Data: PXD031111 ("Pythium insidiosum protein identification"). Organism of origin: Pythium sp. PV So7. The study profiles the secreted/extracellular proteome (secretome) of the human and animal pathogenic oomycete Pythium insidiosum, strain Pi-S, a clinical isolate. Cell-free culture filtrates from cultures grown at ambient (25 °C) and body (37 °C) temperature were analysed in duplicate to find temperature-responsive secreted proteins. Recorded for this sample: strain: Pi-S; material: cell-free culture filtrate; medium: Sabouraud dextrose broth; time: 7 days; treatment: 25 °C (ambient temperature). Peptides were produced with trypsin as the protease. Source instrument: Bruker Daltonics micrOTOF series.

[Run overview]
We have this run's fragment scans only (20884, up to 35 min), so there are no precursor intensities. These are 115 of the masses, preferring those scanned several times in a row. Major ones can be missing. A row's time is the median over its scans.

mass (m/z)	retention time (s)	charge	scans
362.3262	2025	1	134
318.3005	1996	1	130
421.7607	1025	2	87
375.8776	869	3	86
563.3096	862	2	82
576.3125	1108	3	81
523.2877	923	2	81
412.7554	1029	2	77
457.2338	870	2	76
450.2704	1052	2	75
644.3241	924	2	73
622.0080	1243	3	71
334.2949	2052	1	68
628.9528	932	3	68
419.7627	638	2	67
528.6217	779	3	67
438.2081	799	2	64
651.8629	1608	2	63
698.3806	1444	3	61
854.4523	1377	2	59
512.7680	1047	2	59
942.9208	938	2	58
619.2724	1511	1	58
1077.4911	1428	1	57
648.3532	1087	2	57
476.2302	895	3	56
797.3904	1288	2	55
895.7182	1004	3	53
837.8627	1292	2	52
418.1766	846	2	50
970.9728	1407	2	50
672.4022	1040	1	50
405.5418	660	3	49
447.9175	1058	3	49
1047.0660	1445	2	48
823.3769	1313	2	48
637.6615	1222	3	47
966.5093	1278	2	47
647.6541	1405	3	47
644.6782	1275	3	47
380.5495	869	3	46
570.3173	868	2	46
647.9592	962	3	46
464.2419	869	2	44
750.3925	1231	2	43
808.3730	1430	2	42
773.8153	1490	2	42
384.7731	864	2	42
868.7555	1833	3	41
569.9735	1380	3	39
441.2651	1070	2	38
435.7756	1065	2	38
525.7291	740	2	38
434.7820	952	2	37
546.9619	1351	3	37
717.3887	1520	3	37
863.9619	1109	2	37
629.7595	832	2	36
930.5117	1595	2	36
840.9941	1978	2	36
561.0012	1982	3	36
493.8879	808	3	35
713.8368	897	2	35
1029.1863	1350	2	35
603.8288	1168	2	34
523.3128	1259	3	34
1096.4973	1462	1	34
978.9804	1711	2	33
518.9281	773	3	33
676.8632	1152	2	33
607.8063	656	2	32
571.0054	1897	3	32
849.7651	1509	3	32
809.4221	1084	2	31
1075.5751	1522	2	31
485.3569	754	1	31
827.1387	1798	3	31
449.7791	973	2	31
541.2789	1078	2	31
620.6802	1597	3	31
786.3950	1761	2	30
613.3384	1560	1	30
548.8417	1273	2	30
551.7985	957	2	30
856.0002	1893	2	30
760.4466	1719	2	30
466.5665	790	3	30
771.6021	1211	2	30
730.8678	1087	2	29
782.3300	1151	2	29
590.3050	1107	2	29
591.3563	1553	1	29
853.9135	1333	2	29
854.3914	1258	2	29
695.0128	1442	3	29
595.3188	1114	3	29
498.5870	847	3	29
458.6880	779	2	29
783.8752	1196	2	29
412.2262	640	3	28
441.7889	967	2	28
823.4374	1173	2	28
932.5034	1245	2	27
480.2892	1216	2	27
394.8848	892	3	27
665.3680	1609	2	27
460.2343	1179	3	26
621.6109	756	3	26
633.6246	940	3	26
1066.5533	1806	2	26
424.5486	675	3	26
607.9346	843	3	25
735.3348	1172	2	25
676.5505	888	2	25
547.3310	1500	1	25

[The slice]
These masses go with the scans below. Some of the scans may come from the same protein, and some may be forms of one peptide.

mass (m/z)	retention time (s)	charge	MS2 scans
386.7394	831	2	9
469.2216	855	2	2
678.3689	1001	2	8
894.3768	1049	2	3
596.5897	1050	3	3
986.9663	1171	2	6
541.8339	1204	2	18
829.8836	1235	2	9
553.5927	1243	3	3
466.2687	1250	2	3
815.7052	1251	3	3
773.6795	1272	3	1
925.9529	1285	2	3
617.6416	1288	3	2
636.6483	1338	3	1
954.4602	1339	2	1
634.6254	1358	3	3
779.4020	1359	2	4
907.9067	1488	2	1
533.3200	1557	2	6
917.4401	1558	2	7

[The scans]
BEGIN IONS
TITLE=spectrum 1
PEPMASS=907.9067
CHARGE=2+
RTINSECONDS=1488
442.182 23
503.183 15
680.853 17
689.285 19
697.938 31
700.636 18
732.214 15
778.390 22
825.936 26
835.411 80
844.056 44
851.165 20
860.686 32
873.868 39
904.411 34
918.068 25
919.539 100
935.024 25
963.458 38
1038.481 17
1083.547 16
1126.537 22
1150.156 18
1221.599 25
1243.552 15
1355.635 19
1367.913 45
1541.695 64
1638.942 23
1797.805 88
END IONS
Identified fragments: 778.390 = y6 | 835.411 = y7 +G | 963.458 = y8 +Q | 1126.537 = y9 +Y | 1541.695 = y12 +WND | 442.182 = b3-H2O
Ranked matches:
1. WSWNDYQGGTC[+71.0371]WLK | 0.35

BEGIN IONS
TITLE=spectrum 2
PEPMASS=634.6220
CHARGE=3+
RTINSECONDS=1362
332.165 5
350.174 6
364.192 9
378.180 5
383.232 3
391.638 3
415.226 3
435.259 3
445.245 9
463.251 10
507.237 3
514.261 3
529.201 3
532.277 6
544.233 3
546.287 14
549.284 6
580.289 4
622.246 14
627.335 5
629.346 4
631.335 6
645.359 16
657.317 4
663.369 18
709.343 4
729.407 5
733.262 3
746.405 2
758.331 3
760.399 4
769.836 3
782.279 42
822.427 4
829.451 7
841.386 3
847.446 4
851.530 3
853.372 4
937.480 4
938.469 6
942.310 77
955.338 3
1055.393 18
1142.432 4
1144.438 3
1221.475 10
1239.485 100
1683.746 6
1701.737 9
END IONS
Identified fragments: 378.180 = y3 +C[+57.0215]AK | 622.246 = y5 +DE | 782.279 = y6 +C[+57.0215] | 391.638 = y6^2 | 942.310 = y7 +C[+57.0215] | 1055.393 = y8 +L | 1142.432 = y9 +S | 1239.485 = y10 +P | 769.836 = y13^2 +VSL | 1701.737 = y14 +Y | 364.192 = b3 +TVY | 463.251 = b4 +V | 663.369 = b6 +SL | 847.446 = b8 +PS | 1221.475 = y10-H2O | 1683.746 = y14-H2O | 445.245 = b4-H2O | 532.277 = b5-H2O | 645.359 = b6-H2O | 829.451 = b8-H2O | 435.259 = a4 | 733.262 = int. PSLC[+57.0215]C[+57.0215]D
Ranked matches:
1. TVYVSLPSLC[+57.0215]C[+57.0215]DEC[+57.0215]AK | 0.99

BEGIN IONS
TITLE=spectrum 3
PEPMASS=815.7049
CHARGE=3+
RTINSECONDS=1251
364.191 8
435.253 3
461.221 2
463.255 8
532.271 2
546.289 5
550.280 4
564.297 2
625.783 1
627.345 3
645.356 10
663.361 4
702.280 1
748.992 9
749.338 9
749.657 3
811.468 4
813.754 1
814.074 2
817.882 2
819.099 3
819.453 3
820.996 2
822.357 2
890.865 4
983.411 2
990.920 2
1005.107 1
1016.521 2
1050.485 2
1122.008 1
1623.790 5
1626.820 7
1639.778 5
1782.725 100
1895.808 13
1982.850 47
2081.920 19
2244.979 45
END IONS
Relative to scan 2, this peptide measures about 543.25 Da heavier. Recurring here: that scan's b3, b4 and b6. Moved by the same mass: scan 2's y10 to 1782.725 (y15 here), y14 to 2244.979 (y19 here).
Identified fragments: 461.221 = y4 | 1050.485 = y9 | 1782.725 = y15 | 1895.808 = y16 +L | 1982.850 = y17 +S | 2244.979 = y19 +YV | 748.992 = y19^3 | 364.191 = b3 +TVY | 463.255 = b4 +V | 550.280 = b5 +S | 663.361 = b6 +L | 2081.920 = b18 | 983.411 = y17-NH3^2 | 532.271 = b5-H2O | 645.356 = b6-H2O
Ranked matches:
1. TVYVSLPSLC[+57.0215]C[+57.0215]DEC[+57.0215]AKTPGC[+57.0215]K | 0.90

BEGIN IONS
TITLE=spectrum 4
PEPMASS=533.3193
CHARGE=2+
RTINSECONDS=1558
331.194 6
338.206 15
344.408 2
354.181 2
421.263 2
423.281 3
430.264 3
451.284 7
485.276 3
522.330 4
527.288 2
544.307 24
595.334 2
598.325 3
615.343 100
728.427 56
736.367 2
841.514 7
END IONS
Identified fragments: 331.194 = y3 +SPK | 430.264 = y4 +V | 544.307 = y5 +N | 615.343 = y6 +A | 728.427 = y7 +L | 841.514 = y8 +L | 421.263 = y8^2 | 338.206 = b3 +[-17.0265]-QLL | 451.284 = b4 +L | 522.330 = b5 +A | 527.288 = y5-NH3 | 598.325 = y6-NH3
Ranked matches:
1. [-17.0265]-QLLLANVSPK | 0.99

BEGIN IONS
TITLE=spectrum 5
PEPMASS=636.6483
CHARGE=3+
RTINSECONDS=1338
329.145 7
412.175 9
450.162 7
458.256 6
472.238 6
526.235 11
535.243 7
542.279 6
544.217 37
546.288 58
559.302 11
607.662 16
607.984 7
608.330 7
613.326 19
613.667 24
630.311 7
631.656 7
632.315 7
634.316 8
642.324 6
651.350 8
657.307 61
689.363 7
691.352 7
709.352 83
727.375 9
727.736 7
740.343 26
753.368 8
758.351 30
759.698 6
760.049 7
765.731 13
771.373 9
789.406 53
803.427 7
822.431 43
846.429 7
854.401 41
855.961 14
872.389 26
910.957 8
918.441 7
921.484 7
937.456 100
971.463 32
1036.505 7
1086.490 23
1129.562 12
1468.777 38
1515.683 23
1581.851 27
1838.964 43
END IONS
Identified fragments: 546.288 = y5 | 709.352 = y6 +Y | 822.431 = y7 +L | 937.456 = y8 +D | 544.217 = b4 | 657.307 = b5 +L | 758.351 = b6 +T | 872.389 = b7 +N | 971.463 = b8 +V | 1086.490 = b9 +D | 472.238 = y4-NH3 | 740.343 = b6-H2O | 1515.683 = b13-H2O | 329.145 = int. NVD | 450.162 = int. YGND
Ranked matches:
1. [+57.0215]-C[+57.0215]PTQLTNVDLYGNDIK | 0.60

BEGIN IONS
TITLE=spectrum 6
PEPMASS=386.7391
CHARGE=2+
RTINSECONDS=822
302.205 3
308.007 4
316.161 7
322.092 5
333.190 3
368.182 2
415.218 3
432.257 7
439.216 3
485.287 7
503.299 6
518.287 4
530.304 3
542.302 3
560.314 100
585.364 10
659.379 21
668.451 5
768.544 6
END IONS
Identified fragments: 333.190 = y3 +SAR | 432.257 = y4 +V | 503.299 = y5 +A | 560.314 = y6 +G | 659.379 = y7 +V | 316.161 = y3-NH3 | 485.287 = y5-H2O | 542.302 = y6-H2O
Ranked matches:
1. LVGAVSAR | 0.99

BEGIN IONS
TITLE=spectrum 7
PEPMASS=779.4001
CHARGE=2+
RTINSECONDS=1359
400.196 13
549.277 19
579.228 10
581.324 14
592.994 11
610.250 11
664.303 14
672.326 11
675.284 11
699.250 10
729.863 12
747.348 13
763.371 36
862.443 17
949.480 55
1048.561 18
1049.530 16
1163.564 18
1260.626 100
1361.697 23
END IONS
Identified fragments: 549.277 = y4 | 664.303 = y5 +D | 763.371 = y6 +V | 862.443 = y7 +V | 949.480 = y8 +S | 1048.561 = y9 +V | 1163.564 = y10 +D | 1260.626 = y11 +P | 1361.697 = y12 +T | 729.863 = y13^2 +P | 672.326 = y12-H2O^2
Ranked matches:
1. VPTPDVSVVDLTC[+57.0215]R | 0.99

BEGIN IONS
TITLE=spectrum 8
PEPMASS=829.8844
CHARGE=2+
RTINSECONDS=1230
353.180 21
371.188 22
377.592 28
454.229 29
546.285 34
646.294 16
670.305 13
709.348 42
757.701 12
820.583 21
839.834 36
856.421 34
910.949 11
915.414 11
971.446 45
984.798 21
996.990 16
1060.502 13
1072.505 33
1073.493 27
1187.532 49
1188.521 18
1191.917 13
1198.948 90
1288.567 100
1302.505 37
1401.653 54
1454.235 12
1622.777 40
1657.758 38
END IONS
Identified fragments: 546.285 = y5 | 709.348 = y6 +Y | 856.421 = y7 +F | 971.446 = y8 +D | 1072.505 = y9 +T | 1187.532 = y10 +D | 1288.567 = y11 +T | 1401.653 = y12 +L | 371.188 = b3 +EQL | 353.180 = b3-H2O | 454.229 = b4-H2O | 670.305 = b6-H2O
Ranked matches:
1. EQLTDTDFYGNDIK | 0.99

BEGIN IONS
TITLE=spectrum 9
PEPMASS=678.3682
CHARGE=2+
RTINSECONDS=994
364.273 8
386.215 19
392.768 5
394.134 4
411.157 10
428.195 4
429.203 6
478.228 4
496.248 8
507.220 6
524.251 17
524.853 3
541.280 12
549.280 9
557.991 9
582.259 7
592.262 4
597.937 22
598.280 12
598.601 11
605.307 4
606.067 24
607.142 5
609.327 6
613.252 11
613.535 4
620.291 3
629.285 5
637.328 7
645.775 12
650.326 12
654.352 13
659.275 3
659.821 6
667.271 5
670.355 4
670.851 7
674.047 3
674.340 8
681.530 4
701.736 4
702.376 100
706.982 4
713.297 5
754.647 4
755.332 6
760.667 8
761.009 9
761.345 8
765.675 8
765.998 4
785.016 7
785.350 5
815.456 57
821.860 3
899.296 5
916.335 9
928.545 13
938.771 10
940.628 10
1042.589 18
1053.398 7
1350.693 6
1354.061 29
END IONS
Identified fragments: 702.376 = y8 | 815.456 = y9 +I | 928.545 = y10 +I | 1042.589 = y11 +N | 428.195 = b5 | 541.280 = b6 +I | 654.352 = b7 +I | 411.157 = b5-NH3 | 524.251 = b6-NH3 | 637.328 = b7-NH3
Ranked matches:
1. GAGQNIIPASTGAAK | 0.85

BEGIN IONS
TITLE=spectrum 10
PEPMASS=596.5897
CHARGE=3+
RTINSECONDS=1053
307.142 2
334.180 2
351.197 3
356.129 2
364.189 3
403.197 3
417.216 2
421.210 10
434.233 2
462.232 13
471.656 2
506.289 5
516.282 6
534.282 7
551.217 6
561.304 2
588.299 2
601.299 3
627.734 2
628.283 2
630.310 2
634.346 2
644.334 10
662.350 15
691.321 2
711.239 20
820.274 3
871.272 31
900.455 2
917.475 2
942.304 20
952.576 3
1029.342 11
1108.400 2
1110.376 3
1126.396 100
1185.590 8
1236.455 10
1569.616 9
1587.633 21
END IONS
Identified fragments: 307.142 = y2 +C[+57.0215]K | 551.217 = y4 +DE | 711.239 = y5 +C[+57.0215] | 356.129 = y5^2 | 871.272 = y6 +C[+57.0215] | 942.304 = y7 +A | 471.656 = y7^2 | 1029.342 = y8 +S | 1126.396 = y9 +P | 627.734 = y10^2 +Q | 1587.633 = y13 +YGI | 364.189 = b3 +TVY | 421.210 = b4 +G | 534.282 = b5 +I | 662.350 = b6 +Q | 917.475 = b9 +PSA | 1108.400 = y9-H2O | 1236.455 = y10-H2O | 1569.616 = y13-H2O | 403.197 = b4-H2O | 516.282 = b5-H2O | 644.334 = b6-H2O | 900.455 = b9-NH3 | 462.232 = int. YGIQ
Ranked matches:
1. TVYGIQPSAC[+57.0215]C[+57.0215]DEC[+57.0215]K | 0.99

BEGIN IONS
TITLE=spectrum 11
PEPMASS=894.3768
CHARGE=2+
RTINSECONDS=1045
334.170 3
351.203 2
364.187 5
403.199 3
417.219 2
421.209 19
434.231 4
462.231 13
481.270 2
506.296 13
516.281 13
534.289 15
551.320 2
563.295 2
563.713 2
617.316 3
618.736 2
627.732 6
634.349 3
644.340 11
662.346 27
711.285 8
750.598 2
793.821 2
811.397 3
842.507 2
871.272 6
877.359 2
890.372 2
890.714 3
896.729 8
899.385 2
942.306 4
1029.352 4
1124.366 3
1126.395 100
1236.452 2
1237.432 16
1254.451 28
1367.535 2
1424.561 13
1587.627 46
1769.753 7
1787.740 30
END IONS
The same neutral mass as scan 10, at another charge and at about the same time. Shared peaks include scan 10's b5, b6, y6, y7, y8, y9, y10^2 and y13.
Identified fragments: 871.272 = y6 | 942.306 = y7 +A | 1029.352 = y8 +S | 1126.395 = y9 +P | 1254.451 = y10 +Q | 627.732 = y10^2 | 1367.535 = y11 +I | 1424.561 = y12 +G | 1587.627 = y13 +Y | 364.187 = b3 +TVY | 421.209 = b4 +G | 534.289 = b5 +I | 662.346 = b6 +Q | 1236.452 = y10-H2O | 1237.432 = y10-NH3 | 403.199 = b4-H2O | 516.281 = b5-H2O | 644.340 = b6-H2O | 506.296 = a5 | 1787.740 = p | 462.231 = int. YGIQ
Ranked matches:
1. TVYGIQPSAC[+57.0215]C[+57.0215]DEC[+57.0215]K | 0.99

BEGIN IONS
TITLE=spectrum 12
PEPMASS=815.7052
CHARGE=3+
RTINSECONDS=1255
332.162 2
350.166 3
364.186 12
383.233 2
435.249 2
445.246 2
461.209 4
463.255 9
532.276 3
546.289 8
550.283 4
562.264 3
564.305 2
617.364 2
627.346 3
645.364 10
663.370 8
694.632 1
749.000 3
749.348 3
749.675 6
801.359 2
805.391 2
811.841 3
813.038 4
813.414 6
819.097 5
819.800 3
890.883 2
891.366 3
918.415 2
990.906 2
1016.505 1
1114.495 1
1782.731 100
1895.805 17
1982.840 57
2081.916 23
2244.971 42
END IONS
The same precursor as scan 3 and at about the same time. Recurring here: that scan's b5, b6, b18, y15, y16, y17, y19 and y19^3.
Identified fragments: 562.264 = y5 | 1782.731 = y15 | 1895.805 = y16 +L | 1982.840 = y17 +S | 2244.971 = y19 +YV | 749.000 = y19^3 | 364.186 = b3 +TVY | 463.255 = b4 +V | 550.283 = b5 +S | 663.370 = b6 +L | 2081.916 = b18 | 445.246 = b4-H2O | 532.276 = b5-H2O | 645.364 = b6-H2O
Ranked matches:
1. TVYVSLPSLC[+57.0215]C[+57.0215]DEC[+57.0215]AKTPGC[+57.0215]K | 0.90

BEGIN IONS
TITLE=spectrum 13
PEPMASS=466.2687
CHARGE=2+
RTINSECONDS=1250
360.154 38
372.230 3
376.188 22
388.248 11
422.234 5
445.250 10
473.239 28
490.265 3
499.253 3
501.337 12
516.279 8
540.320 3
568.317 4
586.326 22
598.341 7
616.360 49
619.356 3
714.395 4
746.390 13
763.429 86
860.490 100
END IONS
Identified fragments: 388.248 = y3 +IQK | 501.337 = y4 +L | 616.360 = y5 +D | 763.429 = y6 +F | 860.490 = y7 +P | 598.341 = y5-H2O | 746.390 = y6-NH3 | 422.234 = y7-NH3^2 | 360.154 = int. PFD | 473.239 = int. PFDL
Ranked matches:
1. APFDLIQK | 0.99

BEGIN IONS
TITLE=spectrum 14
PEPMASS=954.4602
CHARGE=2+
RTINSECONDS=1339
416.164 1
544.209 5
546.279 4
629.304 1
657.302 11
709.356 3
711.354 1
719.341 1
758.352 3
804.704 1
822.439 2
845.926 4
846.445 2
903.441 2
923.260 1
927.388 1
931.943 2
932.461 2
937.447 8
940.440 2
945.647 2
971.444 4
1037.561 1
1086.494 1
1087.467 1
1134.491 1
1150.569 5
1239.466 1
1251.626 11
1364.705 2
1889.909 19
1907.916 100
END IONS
Identified fragments: 546.279 = y5 | 709.356 = y6 +Y | 822.439 = y7 +L | 937.447 = y8 +D | 1150.569 = y10 +NV | 1251.626 = y11 +T | 1364.705 = y12 +L | 845.926 = y15^2 +PTQ | 416.164 = b3 +[+57.0215]-C[+57.0215]PT | 544.209 = b4 +Q | 657.302 = b5 +L | 758.352 = b6 +T | 971.444 = b8 +NV | 1086.494 = b9 +D | 629.304 = a5 | 1907.916 = p
Ranked matches:
1. [+57.0215]-C[+57.0215]PTQLTNVDLYGNDIK | 0.90

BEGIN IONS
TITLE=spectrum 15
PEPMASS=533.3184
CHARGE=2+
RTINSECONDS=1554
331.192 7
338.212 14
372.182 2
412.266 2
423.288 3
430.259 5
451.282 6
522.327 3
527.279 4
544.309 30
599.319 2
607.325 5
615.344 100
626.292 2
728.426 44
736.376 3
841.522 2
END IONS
The same precursor as scan 4 and at about the same time. The peaks in common include scan 4's b3, b5, y3, y4, y5, y6, y7 and y8.
Identified fragments: 331.192 = y3 +SPK | 430.259 = y4 +V | 544.309 = y5 +N | 615.344 = y6 +A | 728.426 = y7 +L | 841.522 = y8 +L | 338.212 = b3 +[-17.0265]-QLL | 522.327 = b5 +LA | 527.279 = y5-NH3
Ranked matches:
1. [-17.0265]-QLLLANVSPK | 0.99

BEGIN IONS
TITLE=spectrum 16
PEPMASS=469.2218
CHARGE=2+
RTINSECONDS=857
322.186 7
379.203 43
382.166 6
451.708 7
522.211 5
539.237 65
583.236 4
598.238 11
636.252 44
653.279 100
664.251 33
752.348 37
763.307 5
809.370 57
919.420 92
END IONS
Identified fragments: 322.186 = y2 +FR | 379.203 = y3 +G | 539.237 = y4 +C[+57.0215] | 653.279 = y5 +N | 752.348 = y6 +V | 809.370 = y7 +G | 522.211 = y4-NH3 | 636.252 = y5-NH3 | 382.166 = b4-NH3 | 598.238 = b6-H2O
Ranked matches:
1. QGVNC[+57.0215]GFR | 0.99

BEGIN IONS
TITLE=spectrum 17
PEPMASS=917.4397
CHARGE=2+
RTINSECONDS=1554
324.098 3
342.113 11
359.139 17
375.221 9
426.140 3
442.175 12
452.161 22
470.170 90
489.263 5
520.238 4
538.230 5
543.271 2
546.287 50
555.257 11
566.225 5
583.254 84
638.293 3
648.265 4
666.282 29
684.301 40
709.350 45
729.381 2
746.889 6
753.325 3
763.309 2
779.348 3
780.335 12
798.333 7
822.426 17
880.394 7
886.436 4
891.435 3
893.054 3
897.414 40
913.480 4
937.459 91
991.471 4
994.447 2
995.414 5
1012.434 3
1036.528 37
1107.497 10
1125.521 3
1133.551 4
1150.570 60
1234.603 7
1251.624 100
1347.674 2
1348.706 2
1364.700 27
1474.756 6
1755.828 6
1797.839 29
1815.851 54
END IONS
Against scan 14, the neutral mass is about 74.04 Da lighter. Recurring here: scan 14's y5, y6, y7, y8, y10, y11 and y12. Shifted by that mass: scan 14's b4 to 470.170, b5 to 583.254, b6 to 684.301, b8 to 897.414, b9 to 1012.434.
Identified fragments: 375.221 = y3 +DIK | 489.263 = y4 +N | 546.287 = y5 +G | 709.350 = y6 +Y | 822.426 = y7 +L | 937.459 = y8 +D | 1036.528 = y9 +V | 1150.570 = y10 +N | 1251.624 = y11 +T | 1364.700 = y12 +L | 359.139 = b3 +C[+57.0215]PT | 470.170 = b4 +Q[-17.0265] | 583.254 = b5 +L | 684.301 = b6 +T | 897.414 = b8 +NV | 1012.434 = b9 +D | 1125.521 = b10 +L | 1133.551 = y10-NH3 | 1234.603 = y11-NH3 | 1347.674 = y12-NH3 | 452.161 = b4-H2O | 566.225 = b5-NH3 | 666.282 = b6-H2O | 780.335 = b7-H2O | 880.394 = b8-NH3 | 995.414 = b9-NH3 | 442.175 = a4 | 555.257 = a5
Ranked matches:
1. C[+57.0215]PTQ[-17.0265]LTNVDLYGNDIK | 0.65

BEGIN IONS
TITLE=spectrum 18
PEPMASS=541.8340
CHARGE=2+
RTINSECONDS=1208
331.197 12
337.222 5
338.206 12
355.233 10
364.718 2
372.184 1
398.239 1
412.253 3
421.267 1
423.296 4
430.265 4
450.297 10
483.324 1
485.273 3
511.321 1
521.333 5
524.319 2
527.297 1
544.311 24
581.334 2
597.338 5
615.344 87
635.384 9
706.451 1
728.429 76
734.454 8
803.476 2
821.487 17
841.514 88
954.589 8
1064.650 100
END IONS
Compared with scan 4, the neutral mass is about 17.03 Da heavier. Shared peaks include that scan's y3, y4, y5, y6, y7 and y8. Shifted by that mass: that scan's b3 to 355.233.
Identified fragments: 331.197 = y3 +SPK | 430.265 = y4 +V | 544.311 = y5 +N | 615.344 = y6 +A | 728.429 = y7 +L | 364.718 = y7^2 | 841.514 = y8 +L | 954.589 = y9 +L | 355.233 = b3 +QLL | 412.253 = y4-H2O | 597.338 = y6-H2O | 337.222 = b3-H2O | 338.206 = b3-NH3 | 635.384 = b6-H2O | 734.454 = b7-H2O | 821.487 = b8-H2O | 398.239 = int. LANV
Ranked matches:
1. QLLLANVSPK | 0.99

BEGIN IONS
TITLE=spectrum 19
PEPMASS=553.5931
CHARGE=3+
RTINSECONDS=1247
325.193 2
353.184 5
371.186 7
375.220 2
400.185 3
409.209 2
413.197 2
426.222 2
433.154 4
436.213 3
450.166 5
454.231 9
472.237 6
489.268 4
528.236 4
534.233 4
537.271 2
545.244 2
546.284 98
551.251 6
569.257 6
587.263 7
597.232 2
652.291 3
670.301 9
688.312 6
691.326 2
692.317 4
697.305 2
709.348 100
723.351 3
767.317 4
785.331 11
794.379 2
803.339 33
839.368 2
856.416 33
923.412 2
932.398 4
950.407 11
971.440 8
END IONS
Same neutral mass as scan 8, in a different charge state and at about the same time. The peaks in common include scan 8's b3, y5, y6, y7 and y8.
Identified fragments: 375.220 = y3 +DIK | 489.268 = y4 +N | 546.284 = y5 +G | 709.348 = y6 +Y | 856.416 = y7 +F | 971.440 = y8 +D | 371.186 = b3 +EQL | 472.237 = b4 +T | 587.263 = b5 +D | 688.312 = b6 +T | 803.339 = b7 +D | 950.407 = b8 +F | 692.317 = y6-NH3 | 528.236 = y9-NH3^2 | 353.184 = b3-H2O | 454.231 = b4-H2O | 569.257 = b5-H2O | 670.301 = b6-H2O | 785.331 = b7-H2O | 932.398 = b8-H2O | 433.154 = int. TDTD
Ranked matches:
1. EQLTDTDFYGNDIK | 0.99

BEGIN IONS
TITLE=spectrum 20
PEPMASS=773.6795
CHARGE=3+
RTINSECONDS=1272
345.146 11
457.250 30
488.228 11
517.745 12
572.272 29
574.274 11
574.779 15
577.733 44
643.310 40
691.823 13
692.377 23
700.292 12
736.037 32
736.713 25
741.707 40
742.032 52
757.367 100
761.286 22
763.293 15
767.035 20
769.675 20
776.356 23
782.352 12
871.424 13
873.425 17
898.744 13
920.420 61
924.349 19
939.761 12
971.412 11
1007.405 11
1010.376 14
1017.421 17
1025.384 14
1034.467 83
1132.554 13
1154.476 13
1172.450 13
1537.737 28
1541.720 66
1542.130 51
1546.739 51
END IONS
Identified fragments: no ion series assigned
Ranked matches: not identified

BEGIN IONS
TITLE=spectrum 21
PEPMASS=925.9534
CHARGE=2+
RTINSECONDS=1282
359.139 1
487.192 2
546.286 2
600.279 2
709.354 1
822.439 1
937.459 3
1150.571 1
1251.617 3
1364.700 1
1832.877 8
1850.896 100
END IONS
Relative to scan 14, the neutral mass is about 57.01 Da lighter. Recurring here: scan 14's y5, y6, y7, y8, y10, y11 and y12. Shifted by that mass: scan 14's b4 to 487.192, b5 to 600.279.
Identified fragments: 546.286 = y5 | 709.354 = y6 +Y | 822.439 = y7 +L | 937.459 = y8 +D | 1150.571 = y10 +NV | 1251.617 = y11 +T | 1364.700 = y12 +L | 359.139 = b3 +C[+57.0215]PT | 487.192 = b4 +Q | 600.279 = b5 +L | 1850.896 = p
Ranked matches:
1. C[+57.0215]PTQLTNVDLYGNDIK | 0.90

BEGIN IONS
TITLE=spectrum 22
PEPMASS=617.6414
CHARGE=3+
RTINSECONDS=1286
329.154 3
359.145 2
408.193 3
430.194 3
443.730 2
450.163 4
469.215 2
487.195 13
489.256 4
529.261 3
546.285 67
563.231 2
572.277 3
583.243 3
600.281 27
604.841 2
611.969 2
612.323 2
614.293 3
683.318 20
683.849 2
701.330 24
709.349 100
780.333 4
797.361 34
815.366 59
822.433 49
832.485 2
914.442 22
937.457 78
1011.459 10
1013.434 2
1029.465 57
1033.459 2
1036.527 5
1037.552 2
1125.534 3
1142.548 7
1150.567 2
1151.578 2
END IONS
Same neutral mass as scan 21, at another charge and at about the same time. Shared peaks include scan 21's b3, b4, b5, y5, y6, y7, y8 and y10.
Identified fragments: 546.285 = y5 | 709.349 = y6 +Y | 822.433 = y7 +L | 937.457 = y8 +D | 1036.527 = y9 +V | 1150.567 = y10 +N | 359.145 = b3 +C[+57.0215]PT | 487.195 = b4 +Q | 600.281 = b5 +L | 701.330 = b6 +T | 815.366 = b7 +N | 914.442 = b8 +V | 1029.465 = b9 +D | 1142.548 = b10 +L | 529.261 = y5-NH3 | 583.243 = b5-NH3 | 683.318 = b6-H2O | 797.361 = b7-H2O | 1011.459 = b9-H2O | 1125.534 = b10-NH3 | 611.969 = p-NH3^3 | 430.194 = int. TNVD | 450.163 = int. YGND | 1151.578 = y10 M+1
Ranked matches:
1. C[+57.0215]PTQLTNVDLYGNDIK | 0.95

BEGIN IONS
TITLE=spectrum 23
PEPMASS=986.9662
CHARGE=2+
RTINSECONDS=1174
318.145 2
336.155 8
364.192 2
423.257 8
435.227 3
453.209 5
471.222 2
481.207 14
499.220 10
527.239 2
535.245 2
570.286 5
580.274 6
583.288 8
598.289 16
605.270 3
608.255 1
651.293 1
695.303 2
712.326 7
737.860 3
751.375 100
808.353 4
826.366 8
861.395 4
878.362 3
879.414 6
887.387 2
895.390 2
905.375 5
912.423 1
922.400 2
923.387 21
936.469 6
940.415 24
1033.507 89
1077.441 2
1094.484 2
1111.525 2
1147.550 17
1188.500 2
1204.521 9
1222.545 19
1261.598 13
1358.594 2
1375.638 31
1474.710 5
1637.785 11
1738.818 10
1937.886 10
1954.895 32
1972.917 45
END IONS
Identified fragments: 423.257 = y3 +YLK | 583.288 = y4 +C[+57.0215] | 751.375 = y6 +PA | 936.469 = y8 +GQ | 1033.507 = y9 +P | 1147.550 = y10 +N | 1261.598 = y11 +N | 1375.638 = y12 +N | 1474.710 = y13 +V | 737.860 = y13^2 | 1637.785 = y14 +Y | 1738.818 = y15 +T | 336.155 = b3 +AYT | 499.220 = b4 +Y | 598.289 = b5 +V | 712.326 = b6 +N | 826.366 = b7 +N | 940.415 = b8 +N | 1094.484 = b10 +PG | 1222.545 = b11 +Q | 1358.594 = y12-NH3 | 861.395 = y15-NH3^2 | 318.145 = b3-H2O | 481.207 = b4-H2O | 580.274 = b5-H2O | 695.303 = b6-NH3 | 808.353 = b7-H2O | 922.400 = b8-H2O | 923.387 = b8-NH3 | 1204.521 = b11-H2O | 471.222 = a4 | 912.423 = a8 | 1972.917 = p | 605.270 = int. PAC[+57.0215]YL
Ranked matches:
1. AYTYVNNNPGQPAC[+57.0215]YLK | 0.99

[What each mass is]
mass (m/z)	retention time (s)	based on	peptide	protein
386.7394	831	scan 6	LVGAVSAR	Apple domain-containing protein (A0AAD5L558)
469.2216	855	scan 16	QGVNC[+57.0215]GFR	Apple domain-containing protein (A0AAD5M8I2)
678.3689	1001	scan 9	GAGQNIIPASTGAAK	Glyceraldehyde-3-phosphate dehydrogenase (A0A8K1C619)
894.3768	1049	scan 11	TVYGIQPSAC[+57.0215]C[+57.0215]DEC[+57.0215]K	Apple domain-containing protein (A0AAD5L558)
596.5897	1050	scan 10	TVYGIQPSAC[+57.0215]C[+57.0215]DEC[+57.0215]K	Apple domain-containing protein (A0AAD5L558)
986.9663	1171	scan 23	AYTYVNNNPGQPAC[+57.0215]YLK	Apple domain-containing protein (A0AAD5L558)
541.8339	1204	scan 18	QLLLANVSPK	CBM21 domain-containing protein (A0AAD5Q5A6)
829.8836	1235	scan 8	EQLTDTDFYGNDIK	Apple domain-containing protein (A0AAD5L558)
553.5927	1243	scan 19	EQLTDTDFYGNDIK	Apple domain-containing protein (A0AAD5L558)
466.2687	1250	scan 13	APFDLIQK	Apple domain-containing protein (A0AAD5M8I2)
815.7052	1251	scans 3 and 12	TVYVSLPSLC[+57.0215]C[+57.0215]DEC[+57.0215]AKTPGC[+57.0215]K	Apple domain-containing protein (A0AAD5L558)
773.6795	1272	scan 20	unknown	-
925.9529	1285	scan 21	C[+57.0215]PTQLTNVDLYGNDIK	Apple domain-containing protein (A0AAD5L558)
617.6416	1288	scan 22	C[+57.0215]PTQLTNVDLYGNDIK	Apple domain-containing protein (A0AAD5L558)
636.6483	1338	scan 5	[+57.0215]-C[+57.0215]PTQLTNVDLYGNDIK (uncertain)	Apple domain-containing protein (A0AAD5L558), if the peptide is right
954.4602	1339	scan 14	[+57.0215]-C[+57.0215]PTQLTNVDLYGNDIK	Apple domain-containing protein (A0AAD5L558)
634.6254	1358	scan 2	TVYVSLPSLC[+57.0215]C[+57.0215]DEC[+57.0215]AK	Apple domain-containing protein (A0AAD5L558)
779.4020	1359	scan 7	VPTPDVSVVDLTC[+57.0215]R	Glyceraldehyde-3-phosphate dehydrogenase (A0A8K1C619)
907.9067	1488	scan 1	WSWNDYQGGTC[+71.0371]WLK (only a guess)	Apple domain-containing protein (A0AAD5M8I2), if the peptide is right
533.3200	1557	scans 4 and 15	[-17.0265]-QLLLANVSPK	CBM21 domain-containing protein (A0AAD5Q5A6)
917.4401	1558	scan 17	C[+57.0215]PTQ[-17.0265]LTNVDLYGNDIK (uncertain)	Apple domain-containing protein (A0AAD5L558), if the peptide is right

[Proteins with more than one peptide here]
- Scans 2, 3, 6, 8, 10, 11, 12, 14, 19, 21, 22 and 23: 7 peptides of Apple domain-containing protein (P43SY_011632, A0AAD5L558, Pythium insidiosum). These scans cover residues 70-100, 204-255 and 264-271 of its 273 residues. Scans 5 and 17 may belong here too.
- Scans 7 and 9: 2 peptides of Glyceraldehyde-3-phosphate dehydrogenase (Poli38472_003025, A0A8K1C619, Pythium oligandrum). These scans cover residues 205-219 and 239-252 of its 341 residues.
- Scans 13 and 16: 2 peptides of Apple domain-containing protein (P43SY_006178, A0AAD5M8I2, Pythium insidiosum). These scans cover residues 92-107 of its 112 residues. Scan 1 may belong here too.